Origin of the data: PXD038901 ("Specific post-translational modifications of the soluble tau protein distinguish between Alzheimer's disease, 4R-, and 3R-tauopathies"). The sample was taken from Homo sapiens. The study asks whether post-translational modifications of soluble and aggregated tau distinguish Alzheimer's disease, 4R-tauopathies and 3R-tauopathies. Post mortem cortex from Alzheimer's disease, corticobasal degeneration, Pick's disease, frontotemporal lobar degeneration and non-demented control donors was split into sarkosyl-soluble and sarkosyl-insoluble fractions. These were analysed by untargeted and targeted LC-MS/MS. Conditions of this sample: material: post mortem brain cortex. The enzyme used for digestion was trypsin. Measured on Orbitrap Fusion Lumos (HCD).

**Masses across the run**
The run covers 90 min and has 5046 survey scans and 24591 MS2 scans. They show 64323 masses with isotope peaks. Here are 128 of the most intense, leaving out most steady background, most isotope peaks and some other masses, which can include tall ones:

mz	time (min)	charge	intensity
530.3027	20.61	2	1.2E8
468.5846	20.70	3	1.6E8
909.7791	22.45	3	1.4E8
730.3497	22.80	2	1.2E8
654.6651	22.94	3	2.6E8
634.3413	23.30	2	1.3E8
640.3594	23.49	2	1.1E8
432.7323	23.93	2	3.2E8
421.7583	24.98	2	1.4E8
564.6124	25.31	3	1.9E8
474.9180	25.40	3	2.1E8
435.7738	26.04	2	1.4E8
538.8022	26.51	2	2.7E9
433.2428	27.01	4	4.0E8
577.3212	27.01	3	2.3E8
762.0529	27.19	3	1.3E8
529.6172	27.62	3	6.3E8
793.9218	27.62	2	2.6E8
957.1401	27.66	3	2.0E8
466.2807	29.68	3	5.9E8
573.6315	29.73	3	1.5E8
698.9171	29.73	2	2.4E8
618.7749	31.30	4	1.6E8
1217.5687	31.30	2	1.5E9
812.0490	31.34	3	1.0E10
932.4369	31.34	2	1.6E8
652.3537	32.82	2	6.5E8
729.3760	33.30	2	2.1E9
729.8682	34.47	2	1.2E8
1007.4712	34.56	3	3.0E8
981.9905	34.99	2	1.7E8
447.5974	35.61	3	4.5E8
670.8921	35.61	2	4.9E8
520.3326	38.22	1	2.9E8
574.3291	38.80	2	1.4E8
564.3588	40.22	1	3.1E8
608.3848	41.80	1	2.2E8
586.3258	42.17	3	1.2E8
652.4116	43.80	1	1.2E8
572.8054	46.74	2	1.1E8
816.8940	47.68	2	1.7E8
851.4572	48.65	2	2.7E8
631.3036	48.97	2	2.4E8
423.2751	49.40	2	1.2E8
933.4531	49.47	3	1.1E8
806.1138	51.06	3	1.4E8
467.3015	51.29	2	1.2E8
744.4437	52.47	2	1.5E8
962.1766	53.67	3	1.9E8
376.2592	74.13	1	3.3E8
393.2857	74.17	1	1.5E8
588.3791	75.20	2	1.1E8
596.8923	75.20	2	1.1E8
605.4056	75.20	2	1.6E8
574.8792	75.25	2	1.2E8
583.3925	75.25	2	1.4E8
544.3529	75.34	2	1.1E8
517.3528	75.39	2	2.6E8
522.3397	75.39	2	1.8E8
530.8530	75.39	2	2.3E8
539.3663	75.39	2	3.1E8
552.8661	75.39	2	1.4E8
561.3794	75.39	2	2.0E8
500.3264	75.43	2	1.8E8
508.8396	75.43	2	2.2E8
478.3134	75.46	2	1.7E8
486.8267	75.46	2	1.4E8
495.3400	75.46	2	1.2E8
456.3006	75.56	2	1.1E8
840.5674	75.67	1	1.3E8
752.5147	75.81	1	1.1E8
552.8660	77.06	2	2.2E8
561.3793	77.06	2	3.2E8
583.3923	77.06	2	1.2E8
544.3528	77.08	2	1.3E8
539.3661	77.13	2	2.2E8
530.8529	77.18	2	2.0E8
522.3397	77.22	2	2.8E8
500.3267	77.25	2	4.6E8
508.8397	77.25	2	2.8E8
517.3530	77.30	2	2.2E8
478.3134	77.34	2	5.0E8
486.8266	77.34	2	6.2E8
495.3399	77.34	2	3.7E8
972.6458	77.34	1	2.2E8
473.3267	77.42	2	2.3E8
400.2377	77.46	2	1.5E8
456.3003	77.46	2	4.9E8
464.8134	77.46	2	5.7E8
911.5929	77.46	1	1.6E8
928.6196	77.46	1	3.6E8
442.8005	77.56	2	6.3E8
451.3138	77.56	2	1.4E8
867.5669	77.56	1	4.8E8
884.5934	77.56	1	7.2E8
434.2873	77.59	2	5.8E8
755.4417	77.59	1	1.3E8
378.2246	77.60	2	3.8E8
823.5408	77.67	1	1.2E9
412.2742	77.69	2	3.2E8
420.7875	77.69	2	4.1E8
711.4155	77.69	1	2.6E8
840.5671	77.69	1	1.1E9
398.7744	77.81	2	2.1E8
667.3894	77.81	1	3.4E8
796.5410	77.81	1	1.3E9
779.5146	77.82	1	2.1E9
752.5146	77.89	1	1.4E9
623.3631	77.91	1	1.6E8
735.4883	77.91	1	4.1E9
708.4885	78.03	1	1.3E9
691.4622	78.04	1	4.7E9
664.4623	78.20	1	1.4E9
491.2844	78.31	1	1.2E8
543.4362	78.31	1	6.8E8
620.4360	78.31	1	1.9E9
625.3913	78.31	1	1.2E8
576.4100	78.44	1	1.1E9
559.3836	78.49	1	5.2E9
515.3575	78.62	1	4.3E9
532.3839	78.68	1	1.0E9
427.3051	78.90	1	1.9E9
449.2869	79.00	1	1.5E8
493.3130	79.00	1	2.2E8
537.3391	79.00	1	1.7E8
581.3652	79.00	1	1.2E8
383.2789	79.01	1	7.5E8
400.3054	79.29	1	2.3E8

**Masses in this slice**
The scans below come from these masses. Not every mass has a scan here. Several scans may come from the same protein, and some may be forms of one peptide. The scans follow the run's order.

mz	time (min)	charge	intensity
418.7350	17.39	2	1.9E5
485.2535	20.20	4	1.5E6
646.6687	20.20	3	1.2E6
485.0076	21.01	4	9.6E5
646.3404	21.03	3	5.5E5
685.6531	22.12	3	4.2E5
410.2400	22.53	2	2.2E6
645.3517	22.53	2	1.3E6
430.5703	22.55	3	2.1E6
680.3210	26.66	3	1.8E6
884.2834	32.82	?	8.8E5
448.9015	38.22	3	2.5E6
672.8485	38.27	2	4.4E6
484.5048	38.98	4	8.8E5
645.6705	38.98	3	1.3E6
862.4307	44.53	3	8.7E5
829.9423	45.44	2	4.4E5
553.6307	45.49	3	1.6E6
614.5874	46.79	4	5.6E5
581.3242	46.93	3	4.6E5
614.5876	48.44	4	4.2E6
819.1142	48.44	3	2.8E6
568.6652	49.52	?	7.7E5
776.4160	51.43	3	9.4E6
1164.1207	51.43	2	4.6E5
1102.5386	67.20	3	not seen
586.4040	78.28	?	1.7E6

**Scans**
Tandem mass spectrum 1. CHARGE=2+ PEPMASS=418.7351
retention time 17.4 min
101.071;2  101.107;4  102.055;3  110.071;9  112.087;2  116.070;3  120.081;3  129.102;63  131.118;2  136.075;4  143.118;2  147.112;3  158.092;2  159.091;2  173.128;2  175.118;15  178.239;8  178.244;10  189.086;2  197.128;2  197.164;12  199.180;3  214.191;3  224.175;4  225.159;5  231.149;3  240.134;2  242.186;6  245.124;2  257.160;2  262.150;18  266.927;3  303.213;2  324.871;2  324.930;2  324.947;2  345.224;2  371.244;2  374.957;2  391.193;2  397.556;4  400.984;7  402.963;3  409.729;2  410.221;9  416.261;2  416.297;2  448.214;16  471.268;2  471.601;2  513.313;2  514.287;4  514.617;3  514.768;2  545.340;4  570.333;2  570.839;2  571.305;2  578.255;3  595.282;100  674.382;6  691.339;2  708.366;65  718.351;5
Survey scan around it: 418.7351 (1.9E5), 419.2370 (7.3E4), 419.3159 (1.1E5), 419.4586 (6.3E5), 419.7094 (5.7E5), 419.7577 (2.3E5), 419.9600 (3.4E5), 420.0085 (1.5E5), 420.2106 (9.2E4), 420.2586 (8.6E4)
Ion assignments: {"175.12": "y(1) +R", "262.15": "y(2) +S", "391.19": "y(3) +E", "448.21": "y(4) +G", "595.28": "y(5) +F", "708.37": "y(6) +L", "242.19": "b(2) +KL", "158.09": "y(1)-NH3", "245.12": "y(2)-NH3", "578.26": "y(5)-NH3", "691.34": "y(6)-NH3", "224.18": "b(2)-H2O", "225.16": "b(2)-NH3", "371.24": "b(3)-H2O", "101.11": "a(1)", "214.19": "a(2)", "409.73": "precursor-H2O 2+", "410.22": "precursor-NH3 2+", "102.06": "immonium E", "112.09": "immonium R-NH3", "120.08": "immonium F"}
Top candidate: KLFGESR
Estimated confidence: very high, 99%
Other candidates: none close
From: Laminin subunit alpha-2 (LAMA2, P24043)

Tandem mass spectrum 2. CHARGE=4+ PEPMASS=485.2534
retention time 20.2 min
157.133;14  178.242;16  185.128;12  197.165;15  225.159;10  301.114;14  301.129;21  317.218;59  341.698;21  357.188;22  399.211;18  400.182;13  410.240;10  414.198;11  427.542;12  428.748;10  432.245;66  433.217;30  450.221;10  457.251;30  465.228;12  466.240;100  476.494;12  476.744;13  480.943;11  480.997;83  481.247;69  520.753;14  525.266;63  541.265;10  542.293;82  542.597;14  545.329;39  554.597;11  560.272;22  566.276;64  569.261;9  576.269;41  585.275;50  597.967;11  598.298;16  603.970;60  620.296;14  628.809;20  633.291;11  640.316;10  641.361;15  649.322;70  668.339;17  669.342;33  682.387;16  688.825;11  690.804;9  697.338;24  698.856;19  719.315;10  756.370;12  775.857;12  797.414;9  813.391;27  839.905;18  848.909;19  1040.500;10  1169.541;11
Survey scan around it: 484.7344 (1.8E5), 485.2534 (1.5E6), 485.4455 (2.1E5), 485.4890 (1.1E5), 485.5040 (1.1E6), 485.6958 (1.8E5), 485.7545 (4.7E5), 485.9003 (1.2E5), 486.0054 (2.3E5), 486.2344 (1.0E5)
Ion assignments: {"317.22": "y(3) +GLK", "432.25": "y(4) +N[+0.9840]", "545.33": "y(5) +L", "682.39": "y(6) +H", "341.70": "y(6) 2+", "797.41": "y(7) +D", "399.21": "y(7) 2+", "1040.50": "y(9) +NE", "520.75": "y(9) 2+", "1169.54": "y(10) +E", "585.28": "y(10) 2+", "649.32": "y(11) 2+ +K", "433.22": "y(11) 3+", "698.86": "y(12) 2+ +V", "466.24": "y(12) 3+", "756.37": "y(13) 2+ +D", "813.39": "y(14) 2+ +N", "542.60": "y(14) 3+", "848.91": "y(15) 2+ +A", "566.28": "y(15) 3+", "603.97": "y(16) 3+ +L", "542.29": "b(5)", "641.36": "b(6) +V", "628.81": "b(11) 2+", "697.34": "b(12) 2+ +H", "465.23": "b(12) 3+", "541.27": "b(14) 3+ +LN[+0.9840]", "839.91": "b(15) 2+ +G", "560.27": "b(15) 3+", "597.97": "b(16) 3+ +L", "576.27": "y(10)-H2O 2+", "640.32": "y(11)-H2O 2+", "225.16": "b(2)-NH3", "410.24": "b(4)-NH3", "525.27": "b(5)-NH3", "620.30": "b(11)-NH3 2+", "688.83": "b(12)-NH3 2+", "481.00": "precursor-NH3 4+", "157.13": "internal LA-CO", "185.13": "internal LA", "301.11": "internal AND", "400.18": "internal ANDV", "414.20": "internal LAND", "481.25": "precursor-NH3 4+ isotope", "598.30": "b(16) 3+ isotope"}
Top candidate: KLANDVKENEDHLN[+0.9840]GLK
Estimated confidence: very high, 99%
Other candidates: none close
From: Laminin subunit alpha-2 (LAMA2, P24043)

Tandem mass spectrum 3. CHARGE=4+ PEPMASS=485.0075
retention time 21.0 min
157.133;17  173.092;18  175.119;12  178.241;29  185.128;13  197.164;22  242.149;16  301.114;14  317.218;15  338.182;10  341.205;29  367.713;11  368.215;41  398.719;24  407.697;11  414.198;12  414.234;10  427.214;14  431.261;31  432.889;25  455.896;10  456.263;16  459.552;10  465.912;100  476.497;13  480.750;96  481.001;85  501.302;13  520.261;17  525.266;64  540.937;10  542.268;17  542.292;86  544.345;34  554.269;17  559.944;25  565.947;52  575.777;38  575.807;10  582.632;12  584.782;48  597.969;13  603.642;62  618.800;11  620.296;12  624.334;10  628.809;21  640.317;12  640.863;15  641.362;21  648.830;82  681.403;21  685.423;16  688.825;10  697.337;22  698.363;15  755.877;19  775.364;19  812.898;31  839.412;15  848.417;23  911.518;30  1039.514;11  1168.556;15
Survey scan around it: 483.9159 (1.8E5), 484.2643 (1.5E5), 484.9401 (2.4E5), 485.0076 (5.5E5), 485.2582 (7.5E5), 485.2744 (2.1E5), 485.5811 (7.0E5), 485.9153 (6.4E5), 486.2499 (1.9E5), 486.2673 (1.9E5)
Against scan 2, the neutral mass is about 0.98 Da lighter. The peaks in common include that scan's b(5), b(6), b(11) 2+, b(12) 2+ and y(3). Shifted by that mass, divided by the ion's charge: that scan's b(14) 3+ to 540.94, b(15) 2+ to 839.41, b(15) 3+ to 559.94, y(4) to 431.26, y(5) to 544.35.
Ion assignments: {"317.22": "y(3) +GLK", "431.26": "y(4) +N", "544.35": "y(5) +L", "681.40": "y(6) +H", "341.21": "y(6) 2+", "398.72": "y(7) 2+ +D", "1039.51": "y(9) +NE", "520.26": "y(9) 2+", "1168.56": "y(10) +E", "584.78": "y(10) 2+", "648.83": "y(11) 2+ +K", "432.89": "y(11) 3+", "698.36": "y(12) 2+ +V", "465.91": "y(12) 3+", "755.88": "y(13) 2+ +D", "812.90": "y(14) 2+ +N", "542.27": "y(14) 3+", "848.42": "y(15) 2+ +A", "565.95": "y(15) 3+", "603.64": "y(16) 3+ +L", "542.29": "b(5)", "641.36": "b(6) +V", "338.18": "b(9) 3+ +KEN", "628.81": "b(11) 2+ +ED", "697.34": "b(12) 2+ +H", "540.94": "b(14) 3+ +LN", "839.41": "b(15) 2+ +G", "559.94": "b(15) 3+", "414.23": "y(4)-NH3", "575.78": "y(10)-H2O 2+", "640.32": "y(11)-NH3 2+", "525.27": "b(5)-NH3", "624.33": "b(6)-NH3", "620.30": "b(11)-NH3 2+", "688.83": "b(12)-NH3 2+", "480.75": "precursor-NH3 4+", "157.13": "internal LA-CO", "185.13": "internal LA", "301.11": "internal AND", "414.20": "internal LAND", "481.00": "precursor-NH3 4+ isotope"}
Top candidate: KLANDVKENEDHLNGLK
Estimated confidence: very high, 99%
Other candidates: none close
From: Laminin subunit alpha-2 (LAMA2, P24043)

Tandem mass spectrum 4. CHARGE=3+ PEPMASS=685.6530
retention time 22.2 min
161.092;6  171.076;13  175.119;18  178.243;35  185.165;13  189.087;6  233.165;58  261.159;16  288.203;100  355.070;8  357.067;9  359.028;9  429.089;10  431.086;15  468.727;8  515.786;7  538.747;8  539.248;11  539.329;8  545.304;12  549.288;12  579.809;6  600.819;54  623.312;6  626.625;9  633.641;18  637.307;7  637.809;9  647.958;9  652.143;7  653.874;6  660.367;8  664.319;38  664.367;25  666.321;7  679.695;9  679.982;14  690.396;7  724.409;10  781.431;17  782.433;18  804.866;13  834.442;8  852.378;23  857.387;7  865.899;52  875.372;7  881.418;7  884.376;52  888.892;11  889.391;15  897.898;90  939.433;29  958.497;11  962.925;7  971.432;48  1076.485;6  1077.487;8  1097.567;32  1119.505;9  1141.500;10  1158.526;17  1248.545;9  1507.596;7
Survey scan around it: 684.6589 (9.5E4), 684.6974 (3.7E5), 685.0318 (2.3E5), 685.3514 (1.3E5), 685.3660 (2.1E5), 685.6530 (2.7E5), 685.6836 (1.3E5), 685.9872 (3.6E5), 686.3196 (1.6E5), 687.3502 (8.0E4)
Ion assignments: {"175.12": "y(1) +R", "288.20": "y(2) +L", "660.37": "y(5) +EKD", "468.73": "y(7) 2+ +EM[+15.9949]", "804.87": "y(13) 2+", "897.90": "y(15) 2+ +GE", "971.43": "y(16) 2+ +F", "647.96": "y(16) 3+", "261.16": "b(2) +LF", "1119.51": "b(10)", "1248.55": "b(11) +E", "884.38": "b(15) 2+", "865.90": "y(15)-CH4SO 2+", "888.89": "y(15)-H2O 2+", "889.39": "y(15)-NH3 2+", "939.43": "y(16)-CH4SO 2+", "962.93": "y(16)-NH3 2+", "1507.60": "b(13)-NH3", "875.37": "b(15)-H2O 2+", "233.17": "a(2)", "664.32": "precursor-CH4SO 3+", "679.98": "precursor-NH3 3+"}
Top candidate: LFGESRGENEEM[+15.9949]EKDLR
Estimated confidence: very high, 99%
Other candidates: none close
From: Laminin subunit alpha-2 (LAMA2, P24043)

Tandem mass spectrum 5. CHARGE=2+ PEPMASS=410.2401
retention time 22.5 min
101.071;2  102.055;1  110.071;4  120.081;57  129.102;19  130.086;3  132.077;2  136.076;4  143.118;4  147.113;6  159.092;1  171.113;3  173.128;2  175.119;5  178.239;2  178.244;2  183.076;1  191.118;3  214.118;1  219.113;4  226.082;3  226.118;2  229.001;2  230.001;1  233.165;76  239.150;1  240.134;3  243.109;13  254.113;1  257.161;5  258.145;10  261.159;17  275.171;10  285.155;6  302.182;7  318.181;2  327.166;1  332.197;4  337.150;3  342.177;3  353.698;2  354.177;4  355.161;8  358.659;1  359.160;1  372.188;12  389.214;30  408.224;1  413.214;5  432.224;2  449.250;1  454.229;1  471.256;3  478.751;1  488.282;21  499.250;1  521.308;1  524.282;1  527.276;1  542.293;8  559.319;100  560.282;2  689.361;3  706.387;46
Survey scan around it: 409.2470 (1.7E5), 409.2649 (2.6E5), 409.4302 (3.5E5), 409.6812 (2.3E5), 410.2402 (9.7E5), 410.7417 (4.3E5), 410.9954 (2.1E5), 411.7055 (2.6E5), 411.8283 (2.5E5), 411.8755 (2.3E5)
Ion assignments: {"147.11": "y(1) +K", "275.17": "y(2) +Q", "389.21": "y(3) +N", "488.28": "y(4) +V", "559.32": "y(5) +A", "706.39": "y(6) +F", "353.70": "y(6) 2+", "261.16": "b(2) +LF", "332.20": "b(3) +A", "129.10": "y(1)-H2O", "130.09": "y(1)-NH3", "257.16": "y(2)-H2O", "258.15": "y(2)-NH3", "372.19": "y(3)-NH3", "471.26": "y(4)-NH3", "542.29": "y(5)-NH3", "689.36": "y(6)-NH3", "233.17": "a(2)", "143.12": "internal AV-CO", "171.11": "internal AV", "191.12": "internal FA-CO", "214.12": "internal VN", "219.11": "internal FA", "243.11": "internal NQ", "285.16": "internal AVN", "318.18": "internal FAV", "342.18": "internal VNQ", "413.21": "internal AVNQ", "432.22": "internal FAVN", "101.07": "immonium Q", "120.08": "immonium F"}
Top candidate: LFAVNQK
Estimated confidence: very high, 99%
Other candidates: none close
From: Laminin subunit alpha-2 (LAMA2, P24043)

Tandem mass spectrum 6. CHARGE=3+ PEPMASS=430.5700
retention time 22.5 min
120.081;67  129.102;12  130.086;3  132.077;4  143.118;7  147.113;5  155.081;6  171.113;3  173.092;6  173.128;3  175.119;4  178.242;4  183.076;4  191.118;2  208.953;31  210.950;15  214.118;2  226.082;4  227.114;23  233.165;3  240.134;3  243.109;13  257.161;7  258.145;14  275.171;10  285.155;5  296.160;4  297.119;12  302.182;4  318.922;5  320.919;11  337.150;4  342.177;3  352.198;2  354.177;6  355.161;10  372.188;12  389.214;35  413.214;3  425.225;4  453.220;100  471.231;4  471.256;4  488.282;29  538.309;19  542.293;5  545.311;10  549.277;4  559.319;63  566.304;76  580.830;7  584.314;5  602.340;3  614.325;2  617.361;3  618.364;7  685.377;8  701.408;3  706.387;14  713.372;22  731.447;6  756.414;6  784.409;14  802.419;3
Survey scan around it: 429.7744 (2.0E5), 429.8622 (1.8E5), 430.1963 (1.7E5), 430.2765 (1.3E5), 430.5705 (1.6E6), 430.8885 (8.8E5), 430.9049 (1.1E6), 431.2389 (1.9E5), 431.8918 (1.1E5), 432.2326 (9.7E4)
Compared with scan 5, this peptide measures about 470.22 Da heavier. Shared peaks include scan 5's y(1), y(2), y(3), y(4), y(5) and y(6). Shifted by that mass: that scan's b(3) to 802.42 (b(7) here).
Ion assignments: {"147.11": "y(1) +K", "275.17": "y(2) +Q", "389.21": "y(3) +N", "488.28": "y(4) +V", "559.32": "y(5) +A", "706.39": "y(6) +F", "545.31": "y(9) 2+ +NRL", "580.83": "y(10) 2+ +A", "471.23": "b(4)", "584.31": "b(5) +L", "802.42": "b(7) +FA", "129.10": "y(1)-H2O", "130.09": "y(1)-NH3", "257.16": "y(2)-H2O", "258.15": "y(2)-NH3", "372.19": "y(3)-NH3", "471.26": "y(4)-NH3", "542.29": "y(5)-NH3", "183.08": "b(2)-H2O", "297.12": "b(3)-H2O", "453.22": "b(4)-H2O", "227.11": "b(4)-H2O 2+", "566.30": "b(5)-H2O", "713.37": "b(6)-H2O", "784.41": "b(7)-H2O", "173.09": "a(2)", "143.12": "internal AV-CO", "171.11": "internal AV", "214.12": "internal VN", "243.11": "internal NQ", "285.16": "internal AVN", "342.18": "internal VNQ", "413.21": "internal AVNQ", "120.08": "immonium F"}
Top candidate: EANRLFAVNQK
Estimated confidence: very high, 99%
Other candidates: none close
From: Laminin subunit alpha-2 (LAMA2, P24043)

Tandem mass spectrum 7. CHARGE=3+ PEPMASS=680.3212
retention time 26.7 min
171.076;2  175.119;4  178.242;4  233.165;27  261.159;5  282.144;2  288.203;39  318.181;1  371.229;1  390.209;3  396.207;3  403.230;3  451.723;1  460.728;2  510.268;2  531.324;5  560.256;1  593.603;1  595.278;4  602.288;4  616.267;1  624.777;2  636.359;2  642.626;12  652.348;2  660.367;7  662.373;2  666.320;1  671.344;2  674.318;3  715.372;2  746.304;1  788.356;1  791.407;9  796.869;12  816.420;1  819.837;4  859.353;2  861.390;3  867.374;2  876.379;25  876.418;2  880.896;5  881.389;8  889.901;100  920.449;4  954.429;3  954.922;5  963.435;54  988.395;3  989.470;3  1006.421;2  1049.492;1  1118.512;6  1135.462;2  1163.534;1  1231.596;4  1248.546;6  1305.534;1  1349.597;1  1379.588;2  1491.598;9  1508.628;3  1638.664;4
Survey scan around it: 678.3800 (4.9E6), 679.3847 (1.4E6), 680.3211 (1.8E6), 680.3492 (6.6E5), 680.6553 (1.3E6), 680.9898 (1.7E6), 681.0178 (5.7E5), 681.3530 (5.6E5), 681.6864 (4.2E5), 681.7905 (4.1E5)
Compared with scan 4, the neutral mass is about 16.00 Da lighter. Recurring here: scan 4's b(2), b(11), y(1), y(2) and y(5). Shifted by that mass, divided by the ion's charge: that scan's b(15) 2+ to 876.38, y(7) 2+ to 460.73, y(13) 2+ to 796.87, y(15) 2+ to 889.90, y(16) 2+ to 963.44.
Ion assignments: {"175.12": "y(1) +R", "288.20": "y(2) +L", "403.23": "y(3) +D", "531.32": "y(4) +K", "660.37": "y(5) +E", "791.41": "y(6) +M", "396.21": "y(6) 2+", "920.45": "y(7) +E", "460.73": "y(7) 2+", "1049.49": "y(8) +E", "1163.53": "y(9) +N", "1349.60": "y(11) +GE", "796.87": "y(13) 2+ +SR", "861.39": "y(14) 2+ +E", "889.90": "y(15) 2+ +G", "593.60": "y(15) 3+", "963.44": "y(16) 2+ +F", "642.63": "y(16) 3+", "261.16": "b(2) +LF", "318.18": "b(3) +G", "876.42": "b(8)", "560.26": "b(10) 2+ +NE", "1248.55": "b(11) +E", "624.78": "b(11) 2+", "1379.59": "b(12) +M", "1508.63": "b(13) +E", "876.38": "b(15) 2+ +KD", "451.72": "y(7)-H2O 2+", "788.36": "y(13)-NH3 2+", "880.90": "y(15)-H2O 2+", "881.39": "y(15)-NH3 2+", "954.43": "y(16)-H2O 2+", "954.92": "y(16)-NH3 2+", "616.27": "b(11)-NH3 2+", "1491.60": "b(13)-NH3", "746.30": "b(13)-NH3 2+", "867.37": "b(15)-H2O 2+", "233.17": "a(2)", "674.32": "precursor-H2O 3+"}
Top candidate: LFGESRGENEEMEKDLR
Estimated confidence: very high, 99%
Other candidates: none close
From: Laminin subunit alpha-2 (LAMA2, P24043)

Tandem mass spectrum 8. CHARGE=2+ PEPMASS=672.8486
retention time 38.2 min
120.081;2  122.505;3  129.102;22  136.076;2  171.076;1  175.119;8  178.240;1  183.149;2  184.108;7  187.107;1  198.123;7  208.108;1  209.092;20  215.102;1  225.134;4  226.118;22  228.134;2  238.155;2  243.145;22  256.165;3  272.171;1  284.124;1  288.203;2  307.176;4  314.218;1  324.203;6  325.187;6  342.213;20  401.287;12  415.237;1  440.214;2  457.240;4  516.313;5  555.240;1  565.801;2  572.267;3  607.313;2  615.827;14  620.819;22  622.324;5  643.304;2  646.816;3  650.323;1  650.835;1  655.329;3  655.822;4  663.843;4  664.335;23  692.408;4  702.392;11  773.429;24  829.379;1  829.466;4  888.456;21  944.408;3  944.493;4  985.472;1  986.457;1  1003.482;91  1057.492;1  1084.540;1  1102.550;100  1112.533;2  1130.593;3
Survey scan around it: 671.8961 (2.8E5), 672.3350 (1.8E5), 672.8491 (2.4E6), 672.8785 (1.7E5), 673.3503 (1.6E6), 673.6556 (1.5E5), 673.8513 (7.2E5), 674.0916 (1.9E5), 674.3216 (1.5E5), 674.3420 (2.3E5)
Ion assignments: {"175.12": "y(1) +R", "288.20": "y(2) +L", "401.29": "y(3) +L", "516.31": "y(4) +D", "702.39": "y(5) +W", "773.43": "y(6) +A", "888.46": "y(7) +D", "1003.48": "y(8) +D", "1102.55": "y(9) +V", "615.83": "y(10) 2+ +K", "243.15": "b(2) +NK", "342.21": "b(3) +V", "457.24": "b(4) +D", "572.27": "b(5) +D", "643.30": "b(6) +A", "829.38": "b(7) +W", "944.41": "b(8) +D", "1057.49": "b(9) +L", "985.47": "y(8)-H2O", "986.46": "y(8)-NH3", "1084.54": "y(9)-H2O", "607.31": "y(10)-NH3 2+", "225.13": "b(2)-H2O", "226.12": "b(2)-NH3", "324.20": "b(3)-H2O", "325.19": "b(3)-NH3", "440.21": "b(4)-NH3", "555.24": "b(5)-NH3", "314.22": "a(3)", "663.84": "precursor-H2O 2+", "664.34": "precursor-NH3 2+", "187.11": "internal VD-CO", "215.10": "internal VD"}
Top candidate: NKVDDAWDLLR
Estimated confidence: very high, 99%
Other candidates: none close
From: Laminin subunit alpha-2 (LAMA2, P24043)

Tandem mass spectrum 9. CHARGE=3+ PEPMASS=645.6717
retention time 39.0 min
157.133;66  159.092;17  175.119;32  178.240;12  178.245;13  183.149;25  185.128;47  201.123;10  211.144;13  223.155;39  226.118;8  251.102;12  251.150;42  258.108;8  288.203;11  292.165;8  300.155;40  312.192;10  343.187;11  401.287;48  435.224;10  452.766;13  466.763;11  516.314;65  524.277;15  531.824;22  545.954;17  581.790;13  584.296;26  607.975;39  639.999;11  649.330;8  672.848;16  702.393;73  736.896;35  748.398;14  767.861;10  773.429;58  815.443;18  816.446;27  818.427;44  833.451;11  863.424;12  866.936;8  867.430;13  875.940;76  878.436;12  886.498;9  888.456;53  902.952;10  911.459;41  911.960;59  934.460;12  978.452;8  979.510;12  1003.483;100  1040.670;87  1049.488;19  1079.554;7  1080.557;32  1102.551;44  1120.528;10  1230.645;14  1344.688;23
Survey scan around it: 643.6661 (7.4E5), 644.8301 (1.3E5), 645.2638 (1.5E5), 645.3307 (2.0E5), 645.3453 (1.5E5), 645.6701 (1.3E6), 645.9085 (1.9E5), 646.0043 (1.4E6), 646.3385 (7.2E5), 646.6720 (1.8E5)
Relative to scan 8, the neutral mass is about 590.31 Da heavier. The peaks in common include that scan's y(2), y(3), y(4), y(5), y(6), y(7), y(8) and y(9). Shifted by that mass: that scan's b(2) to 833.45 (b(7) here).
Ion assignments: {"175.12": "y(1) +R", "288.20": "y(2) +L", "401.29": "y(3) +L", "516.31": "y(4) +D", "702.39": "y(5) +W", "773.43": "y(6) +A", "888.46": "y(7) +D", "1003.48": "y(8) +D", "1102.55": "y(9) +V", "1230.65": "y(10) +K", "1344.69": "y(11) +N", "672.85": "y(11) 2+", "736.90": "y(12) 2+ +K", "818.43": "y(13) 2+ +Y", "545.95": "y(13) 3+", "875.94": "y(14) 2+ +D", "584.30": "y(14) 3+", "911.46": "y(15) 2+ +A", "607.98": "y(15) 3+", "185.13": "b(2) +LA", "300.16": "b(3) +D", "833.45": "b(7)", "466.76": "b(8) 2+ +V", "524.28": "b(9) 2+ +D", "581.79": "b(10) 2+ +D", "767.86": "b(13) 2+ +AWD", "343.19": "y(5)-NH3 2+", "866.94": "y(14)-H2O 2+", "867.43": "y(14)-NH3 2+", "902.95": "y(15)-NH3 2+", "815.44": "b(7)-H2O", "157.13": "a(2)", "640.00": "precursor-NH3 3+", "292.17": "internal YK", "159.09": "immonium W", "911.96": "y(15) 2+ isotope"}
Top candidate: LADYKNKVDDAWDLLR
Estimated confidence: very high, 99%
Other candidates: none close
From: Laminin subunit alpha-2 (LAMA2, P24043)

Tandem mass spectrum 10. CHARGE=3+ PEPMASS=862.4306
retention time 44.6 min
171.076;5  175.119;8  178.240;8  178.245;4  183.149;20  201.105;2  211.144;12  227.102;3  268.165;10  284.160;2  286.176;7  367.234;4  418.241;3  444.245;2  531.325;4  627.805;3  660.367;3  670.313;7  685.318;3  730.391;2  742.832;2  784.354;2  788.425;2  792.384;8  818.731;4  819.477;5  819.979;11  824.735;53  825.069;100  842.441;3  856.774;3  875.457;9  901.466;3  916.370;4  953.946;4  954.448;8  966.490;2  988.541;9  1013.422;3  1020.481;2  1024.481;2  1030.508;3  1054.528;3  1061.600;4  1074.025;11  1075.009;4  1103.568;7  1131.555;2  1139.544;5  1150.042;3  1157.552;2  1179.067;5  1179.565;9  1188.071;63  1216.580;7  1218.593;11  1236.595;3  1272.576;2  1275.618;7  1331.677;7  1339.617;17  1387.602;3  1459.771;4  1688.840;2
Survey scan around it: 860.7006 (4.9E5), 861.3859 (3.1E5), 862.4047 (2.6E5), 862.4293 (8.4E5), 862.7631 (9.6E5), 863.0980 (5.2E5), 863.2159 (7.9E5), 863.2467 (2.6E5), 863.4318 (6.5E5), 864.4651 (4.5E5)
Ion assignments: {"175.12": "y(1) +R", "418.24": "y(3) +KD", "531.33": "y(4) +I", "660.37": "y(5) +E", "788.43": "y(6) +Q", "875.46": "y(7) +S", "988.54": "y(8) +L", "1103.57": "y(9) +D", "1218.59": "y(10) +D", "1331.68": "y(11) +I", "1459.77": "y(12) +K", "730.39": "y(12) 2+", "1688.84": "y(14) +ND", "901.47": "y(15) 2+ +L", "1030.51": "y(17) 2+ +EE", "1074.03": "y(18) 2+ +S", "1139.54": "y(19) 2+ +M", "1188.07": "y(20) 2+ +P", "792.38": "y(20) 3+", "1236.60": "y(21) 2+ +P", "824.74": "y(21) 3+", "211.14": "b(2) +LP", "784.35": "b(7)", "627.81": "b(11) 2+", "1179.07": "y(20)-H2O 2+", "1179.57": "y(20)-NH3 2+", "954.45": "b(17)-H2O 2+", "183.15": "a(2)", "825.07": "y(21) 3+ isotope"}
Top candidate: LPPMSEELNDKIDDLSQEIKDR
Estimated confidence: very high, 99%
Other candidates: none close
From: Laminin subunit alpha-2 (LAMA2, P24043)

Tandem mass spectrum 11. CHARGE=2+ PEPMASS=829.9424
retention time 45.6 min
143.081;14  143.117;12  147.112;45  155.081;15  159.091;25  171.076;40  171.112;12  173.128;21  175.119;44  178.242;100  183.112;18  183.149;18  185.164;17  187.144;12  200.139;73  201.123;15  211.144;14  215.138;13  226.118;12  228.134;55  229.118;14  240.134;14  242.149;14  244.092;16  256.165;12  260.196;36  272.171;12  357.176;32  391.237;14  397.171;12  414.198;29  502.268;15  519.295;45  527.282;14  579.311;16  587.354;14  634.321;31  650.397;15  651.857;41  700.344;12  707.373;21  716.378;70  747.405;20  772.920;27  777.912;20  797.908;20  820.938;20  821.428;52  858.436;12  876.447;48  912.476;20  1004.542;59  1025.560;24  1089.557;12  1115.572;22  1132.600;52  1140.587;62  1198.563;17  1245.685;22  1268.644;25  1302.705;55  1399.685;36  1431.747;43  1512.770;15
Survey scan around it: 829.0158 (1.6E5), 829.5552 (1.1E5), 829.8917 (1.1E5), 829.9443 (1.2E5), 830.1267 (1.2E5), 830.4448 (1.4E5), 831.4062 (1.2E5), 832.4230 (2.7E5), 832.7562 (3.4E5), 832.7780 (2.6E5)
Ion assignments: {"147.11": "y(1) +K", "260.20": "y(2) +I", "391.24": "y(3) +M", "519.30": "y(4) +Q", "634.32": "y(5) +D", "747.41": "y(6) +I", "876.45": "y(7) +E", "1004.54": "y(8) +K", "1132.60": "y(9) +Q", "1245.69": "y(10) +L", "1302.71": "y(11) +G", "651.86": "y(11) 2+", "1431.75": "y(12) +E", "716.38": "y(12) 2+", "772.92": "y(13) 2+ +L", "228.13": "b(2) +NL", "357.18": "b(3) +E", "414.20": "b(4) +G", "527.28": "b(5) +L", "912.48": "b(8) +QKE", "1025.56": "b(9) +I", "1140.59": "b(10) +D", "1268.64": "b(11) +Q", "1399.69": "b(12) +M", "700.34": "b(12) 2+", "1512.77": "b(13) +I", "502.27": "y(4)-NH3", "858.44": "y(7)-H2O", "1115.57": "y(9)-NH3", "707.37": "y(12)-H2O 2+", "397.17": "b(4)-NH3", "200.14": "a(2)", "820.94": "precursor-H2O 2+", "821.43": "precursor-NH3 2+", "143.12": "internal GL-CO", "171.11": "internal GL", "201.12": "internal ID-CO", "229.12": "internal ID", "242.15": "internal LQ", "244.09": "internal DQ"}
Top candidate: NLEGLQKEIDQMIK
Estimated confidence: very high, 99%
Other candidates: none close
From: Laminin subunit alpha-2 (LAMA2, P24043)

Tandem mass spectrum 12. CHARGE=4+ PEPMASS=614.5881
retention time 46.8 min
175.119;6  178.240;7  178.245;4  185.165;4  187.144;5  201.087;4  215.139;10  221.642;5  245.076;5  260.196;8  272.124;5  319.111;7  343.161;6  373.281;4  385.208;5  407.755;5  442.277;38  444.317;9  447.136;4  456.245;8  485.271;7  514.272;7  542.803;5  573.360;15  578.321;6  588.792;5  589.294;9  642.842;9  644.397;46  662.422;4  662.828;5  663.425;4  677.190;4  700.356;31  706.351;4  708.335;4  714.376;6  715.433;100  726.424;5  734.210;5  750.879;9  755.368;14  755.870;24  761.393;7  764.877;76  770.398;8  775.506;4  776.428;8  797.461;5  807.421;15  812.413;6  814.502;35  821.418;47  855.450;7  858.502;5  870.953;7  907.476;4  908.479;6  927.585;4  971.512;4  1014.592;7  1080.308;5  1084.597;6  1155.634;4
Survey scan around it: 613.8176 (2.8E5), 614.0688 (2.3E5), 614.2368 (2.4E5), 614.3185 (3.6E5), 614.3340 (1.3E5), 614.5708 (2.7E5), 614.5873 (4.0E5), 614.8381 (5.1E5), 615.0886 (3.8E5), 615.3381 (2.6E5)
Ion assignments: {"260.20": "y(2) +LK", "373.28": "y(3) +L", "187.14": "y(3) 2+", "444.32": "y(4) +A", "573.36": "y(5) +E", "644.40": "y(6) +A", "715.43": "y(7) +A", "814.50": "y(8) +V", "407.76": "y(8) 2+", "927.59": "y(9) +L", "485.27": "b(4)", "714.38": "b(6) +TQ", "971.51": "b(8) +KE", "1084.60": "b(9) +I", "542.80": "b(9) 2+", "1155.63": "b(10) +A", "578.32": "b(10) 2+", "642.84": "b(11) 2+ +E", "700.36": "b(12) 2+ +D", "764.88": "b(13) 2+ +E", "821.42": "b(14) 2+ +L", "870.95": "b(15) 2+ +V", "755.87": "b(13)-H2O 2+", "812.41": "b(14)-H2O 2+", "201.09": "internal AE", "245.08": "internal ED", "272.12": "internal AAE", "343.16": "internal AAEA", "385.21": "internal AEAL"}
Top candidate: KNLETQKEIAEDELVAAEALLK
Estimated confidence: very high, 99%
Other candidates: none close
From: Laminin subunit alpha-2 (LAMA2, P24043)

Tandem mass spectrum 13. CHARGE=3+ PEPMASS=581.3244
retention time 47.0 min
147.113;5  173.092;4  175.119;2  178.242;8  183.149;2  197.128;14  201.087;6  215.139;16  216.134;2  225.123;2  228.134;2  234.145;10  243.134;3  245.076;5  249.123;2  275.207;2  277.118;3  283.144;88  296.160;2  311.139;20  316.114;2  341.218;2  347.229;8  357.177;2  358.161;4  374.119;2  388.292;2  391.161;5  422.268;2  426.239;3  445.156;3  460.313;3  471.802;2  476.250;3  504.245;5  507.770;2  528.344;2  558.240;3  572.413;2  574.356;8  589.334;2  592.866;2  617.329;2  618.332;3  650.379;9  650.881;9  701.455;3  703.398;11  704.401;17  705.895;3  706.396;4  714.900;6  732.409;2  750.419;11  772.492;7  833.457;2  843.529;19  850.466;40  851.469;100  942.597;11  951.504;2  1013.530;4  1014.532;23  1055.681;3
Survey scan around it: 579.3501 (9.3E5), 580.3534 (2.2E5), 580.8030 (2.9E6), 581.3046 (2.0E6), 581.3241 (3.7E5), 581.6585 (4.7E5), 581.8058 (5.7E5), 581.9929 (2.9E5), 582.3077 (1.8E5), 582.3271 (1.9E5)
Ion assignments: {"147.11": "y(1) +K", "275.21": "y(2) +K", "388.29": "y(3) +L", "572.41": "y(5) +AL", "701.46": "y(6) +E", "772.49": "y(7) +A", "843.53": "y(8) +A", "422.27": "y(8) 2+", "942.60": "y(9) +V", "471.80": "y(9) 2+", "1055.68": "y(10) +L", "528.34": "y(10) 2+", "592.87": "y(11) 2+ +E", "650.38": "y(12) 2+ +D", "714.90": "y(13) 2+ +E", "750.42": "y(14) 2+ +A", "243.13": "b(2) +EI", "558.24": "b(5) +AED", "705.90": "y(13)-H2O 2+", "225.12": "b(2)-H2O", "296.16": "b(3)-H2O", "215.14": "a(2)", "316.11": "internal AED", "358.16": "internal DEL", "374.12": "internal EDE", "445.16": "internal AEDE", "650.88": "y(12) 2+ isotope", "706.40": "y(13)-H2O 2+ isotope"}
Top candidate: EIAEDELVAAEALLKK
Estimated confidence: very high, 99%
Other candidates: none close
From: Laminin subunit alpha-2 (LAMA2, P24043)
Likely co-fragmented peptide: FYFENLLSK/2 at m/z 580.80, with y(2) 234.15, b(2) 311.14, y(3) 347.23, y(4) 460.31, y(5) 574.36, y(6) 703.40, y(7) 850.47, y(8) 1013.53

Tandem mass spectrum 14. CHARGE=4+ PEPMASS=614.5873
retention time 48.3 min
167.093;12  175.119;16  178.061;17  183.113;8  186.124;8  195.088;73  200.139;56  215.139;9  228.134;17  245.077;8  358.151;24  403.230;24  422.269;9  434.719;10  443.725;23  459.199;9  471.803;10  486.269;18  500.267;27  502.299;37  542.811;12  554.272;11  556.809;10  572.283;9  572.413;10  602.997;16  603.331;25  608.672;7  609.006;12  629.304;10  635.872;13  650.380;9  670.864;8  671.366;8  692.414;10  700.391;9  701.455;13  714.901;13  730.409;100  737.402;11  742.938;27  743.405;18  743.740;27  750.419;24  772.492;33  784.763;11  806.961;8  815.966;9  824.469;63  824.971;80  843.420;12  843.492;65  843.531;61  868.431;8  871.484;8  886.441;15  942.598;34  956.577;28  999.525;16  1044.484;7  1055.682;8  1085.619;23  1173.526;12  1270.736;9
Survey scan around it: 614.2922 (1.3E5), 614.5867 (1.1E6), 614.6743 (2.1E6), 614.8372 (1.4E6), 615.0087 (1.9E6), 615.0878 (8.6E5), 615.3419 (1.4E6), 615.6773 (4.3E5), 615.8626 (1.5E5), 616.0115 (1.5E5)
Against scan 13, the neutral mass is about 713.37 Da heavier. Shared peaks include that scan's y(8), y(8) 2+, y(9), y(9) 2+, y(10), y(12) 2+, y(13) 2+ and y(14) 2+.
Ion assignments: {"572.41": "y(5)", "701.46": "y(6) +E", "772.49": "y(7) +A", "843.53": "y(8) +A", "422.27": "y(8) 2+", "942.60": "y(9) +V", "471.80": "y(9) 2+", "1055.68": "y(10) +L", "650.38": "y(12) 2+ +DE", "714.90": "y(13) 2+ +E", "750.42": "y(14) 2+ +A", "806.96": "y(15) 2+ +I", "871.48": "y(16) 2+ +E", "700.39": "y(19) 3+ +TQK", "743.41": "y(20) 3+ +E", "228.13": "b(2) +NL", "843.42": "b(7)", "200.14": "a(2)", "743.74": "y(20) 3+ isotope"}
Top candidate: NLETQKEIAEDELVAAEALLKK
Estimated confidence: very high, 99%
Other candidates: none close
From: Laminin subunit alpha-2 (LAMA2, P24043)
Likely co-fragmented peptide: GHYTIGKEIIDLVLDR/3 at m/z 614.68, with y(1) 175.12, b(2) 195.09, b(3) 358.15, y(3) 403.23, b(4) 459.20, y(4) 502.30, b(5) 572.28, b(6) 629.30, y(6) 730.41, y(7) 843.49, b(8) 886.44, y(8) 956.58, b(9) 999.53, y(9) 1085.62, y(11) 1270.74

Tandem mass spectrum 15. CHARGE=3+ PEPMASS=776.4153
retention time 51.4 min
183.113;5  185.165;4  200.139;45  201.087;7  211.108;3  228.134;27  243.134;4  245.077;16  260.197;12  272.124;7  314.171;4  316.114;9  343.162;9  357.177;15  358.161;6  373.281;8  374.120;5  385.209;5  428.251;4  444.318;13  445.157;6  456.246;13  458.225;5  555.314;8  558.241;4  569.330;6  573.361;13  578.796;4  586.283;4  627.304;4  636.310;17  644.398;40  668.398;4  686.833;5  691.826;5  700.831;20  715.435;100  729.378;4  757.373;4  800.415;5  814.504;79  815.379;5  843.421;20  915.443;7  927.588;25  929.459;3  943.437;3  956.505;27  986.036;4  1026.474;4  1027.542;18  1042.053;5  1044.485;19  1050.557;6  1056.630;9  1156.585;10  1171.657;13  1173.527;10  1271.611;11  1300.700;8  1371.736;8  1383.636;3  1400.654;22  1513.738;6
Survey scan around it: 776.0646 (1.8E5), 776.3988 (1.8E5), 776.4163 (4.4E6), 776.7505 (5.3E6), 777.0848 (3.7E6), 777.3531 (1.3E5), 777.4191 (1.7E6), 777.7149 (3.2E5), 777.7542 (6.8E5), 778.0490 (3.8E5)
Against scan 14, this peptide measures about 128.10 Da lighter. The peaks in common include scan 14's b(2) and b(7). Moved by the same mass: scan 14's y(5) to 444.32 (y(4) here), y(6) to 573.36 (y(5) here), y(7) to 644.40 (y(6) here), y(8) to 715.44 (y(7) here), y(9) to 814.50 (y(8) here).
Ion assignments: {"260.20": "y(2) +LK", "373.28": "y(3) +L", "444.32": "y(4) +A", "573.36": "y(5) +E", "644.40": "y(6) +A", "715.44": "y(7) +A", "814.50": "y(8) +V", "927.59": "y(9) +L", "1056.63": "y(10) +E", "1171.66": "y(11) +D", "1300.70": "y(12) +E", "1371.74": "y(13) +A", "986.04": "y(18) 2+", "1050.56": "y(19) 2+ +E", "228.13": "b(2) +NL", "357.18": "b(3) +E", "458.23": "b(4) +T", "586.28": "b(5) +Q", "843.42": "b(7) +KE", "956.51": "b(8) +I", "1027.54": "b(9) +A", "1156.59": "b(10) +E", "578.80": "b(10) 2+", "1271.61": "b(11) +D", "636.31": "b(11) 2+", "1400.65": "b(12) +E", "700.83": "b(12) 2+", "1513.74": "b(13) +L", "757.37": "b(13) 2+", "1042.05": "y(19)-NH3 2+", "211.11": "b(2)-NH3", "627.30": "b(11)-H2O 2+", "1383.64": "b(12)-NH3", "691.83": "b(12)-H2O 2+", "200.14": "a(2)", "201.09": "internal AE", "243.13": "internal LE", "245.08": "internal ED", "272.12": "internal AAE", "314.17": "internal EIA", "316.11": "internal AED", "343.16": "internal AAEA", "358.16": "internal DEL", "374.12": "internal EDE", "385.21": "internal AEAL", "445.16": "internal AEDE"}
Top candidate: NLETQKEIAEDELVAAEALLK
Estimated confidence: very high, 99%
Other candidates: none close
From: Laminin subunit alpha-2 (LAMA2, P24043)

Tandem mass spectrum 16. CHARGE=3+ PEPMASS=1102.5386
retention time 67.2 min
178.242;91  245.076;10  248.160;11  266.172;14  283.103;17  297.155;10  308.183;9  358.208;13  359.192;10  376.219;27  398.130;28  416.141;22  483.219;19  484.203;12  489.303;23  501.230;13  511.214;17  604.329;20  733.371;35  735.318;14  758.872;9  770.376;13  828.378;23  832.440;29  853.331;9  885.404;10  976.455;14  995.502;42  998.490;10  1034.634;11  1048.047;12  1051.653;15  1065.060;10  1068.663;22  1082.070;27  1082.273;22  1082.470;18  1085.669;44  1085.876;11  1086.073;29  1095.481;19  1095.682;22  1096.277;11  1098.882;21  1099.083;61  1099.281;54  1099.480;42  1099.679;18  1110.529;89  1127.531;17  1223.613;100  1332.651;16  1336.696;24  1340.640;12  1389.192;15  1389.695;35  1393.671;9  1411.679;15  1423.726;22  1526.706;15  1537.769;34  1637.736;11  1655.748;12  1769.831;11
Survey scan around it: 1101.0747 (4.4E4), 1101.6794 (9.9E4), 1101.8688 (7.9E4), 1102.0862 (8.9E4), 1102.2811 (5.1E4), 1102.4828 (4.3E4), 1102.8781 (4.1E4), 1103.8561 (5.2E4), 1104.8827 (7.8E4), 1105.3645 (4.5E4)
Ion assignments: {"248.16": "y(2) +TK", "376.22": "y(3) +Q", "489.30": "y(4) +I", "604.33": "y(5) +D", "733.37": "y(6) +E", "832.44": "y(7) +V", "995.50": "y(8) +Y", "1110.53": "y(9) +D", "1223.61": "y(10) +I", "1336.70": "y(11) +I", "1423.73": "y(12) +S", "1537.77": "y(13) +N", "1332.65": "y(23) 2+", "1389.19": "y(24) 2+ +L", "416.14": "b(4)", "1340.64": "b(12)", "1411.68": "b(13) +A", "1526.71": "b(14) +D", "1655.75": "b(15) +E", "828.38": "b(15) 2+", "358.21": "y(3)-H2O", "359.19": "y(3)-NH3", "283.10": "b(3)-H2O", "398.13": "b(4)-H2O", "511.21": "b(5)-H2O", "1393.67": "b(13)-H2O", "1637.74": "b(15)-H2O", "976.46": "b(18)-H2O 2+", "245.08": "internal DE", "1389.70": "y(24) 2+ isotope"}
Top candidate: EGNDILDEANRLADEINSIIDYVEDIQTK
Estimated confidence: very high, 99%
Other candidates: none close
From: Laminin subunit alpha-2 (LAMA2, P24043)

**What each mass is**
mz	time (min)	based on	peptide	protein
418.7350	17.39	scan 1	KLFGESR	LAMA2
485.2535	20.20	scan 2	KLANDVKENEDHLN[+0.9840]GLK	LAMA2
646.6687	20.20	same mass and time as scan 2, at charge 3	KLANDVKENEDHLN[+0.9840]GLK	LAMA2
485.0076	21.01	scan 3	KLANDVKENEDHLNGLK	LAMA2
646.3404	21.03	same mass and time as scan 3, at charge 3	KLANDVKENEDHLNGLK	LAMA2
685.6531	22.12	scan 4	LFGESRGENEEM[+15.9949]EKDLR	LAMA2
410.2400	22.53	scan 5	LFAVNQK	LAMA2
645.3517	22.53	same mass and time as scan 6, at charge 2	EANRLFAVNQK	LAMA2
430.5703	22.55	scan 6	EANRLFAVNQK	LAMA2
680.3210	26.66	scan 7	LFGESRGENEEMEKDLR	LAMA2
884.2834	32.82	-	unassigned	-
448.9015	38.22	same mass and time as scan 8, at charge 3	NKVDDAWDLLR	LAMA2
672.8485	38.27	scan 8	NKVDDAWDLLR	LAMA2
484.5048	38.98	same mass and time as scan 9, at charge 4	LADYKNKVDDAWDLLR	LAMA2
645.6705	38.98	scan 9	LADYKNKVDDAWDLLR	LAMA2
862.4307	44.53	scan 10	LPPMSEELNDKIDDLSQEIKDR	LAMA2
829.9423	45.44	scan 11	NLEGLQKEIDQMIK	LAMA2
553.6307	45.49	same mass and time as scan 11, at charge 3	NLEGLQKEIDQMIK	LAMA2
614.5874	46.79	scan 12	KNLETQKEIAEDELVAAEALLK	LAMA2
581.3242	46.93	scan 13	EIAEDELVAAEALLKK	LAMA2
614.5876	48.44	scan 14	NLETQKEIAEDELVAAEALLKK	LAMA2
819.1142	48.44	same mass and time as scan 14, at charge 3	NLETQKEIAEDELVAAEALLKK	LAMA2
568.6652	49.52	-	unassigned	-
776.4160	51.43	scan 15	NLETQKEIAEDELVAAEALLK	LAMA2
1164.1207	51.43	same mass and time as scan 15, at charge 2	NLETQKEIAEDELVAAEALLK	LAMA2
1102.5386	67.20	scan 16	EGNDILDEANRLADEINSIIDYVEDIQTK	LAMA2
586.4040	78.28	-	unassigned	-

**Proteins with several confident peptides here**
- Scans 1, 2, 3, 4, 5, 6, 7, 8, 9, 10, 11, 12, 13, 14, 15 and 16: 14 peptides of Laminin subunit alpha-2 (LAMA2, P24043). These scans cover residues 1713-1726, 1731-1753, 1756-1773, 1776-1791, 1799-1809, 1834-1884 and 1983-1999 of its 3122 residues.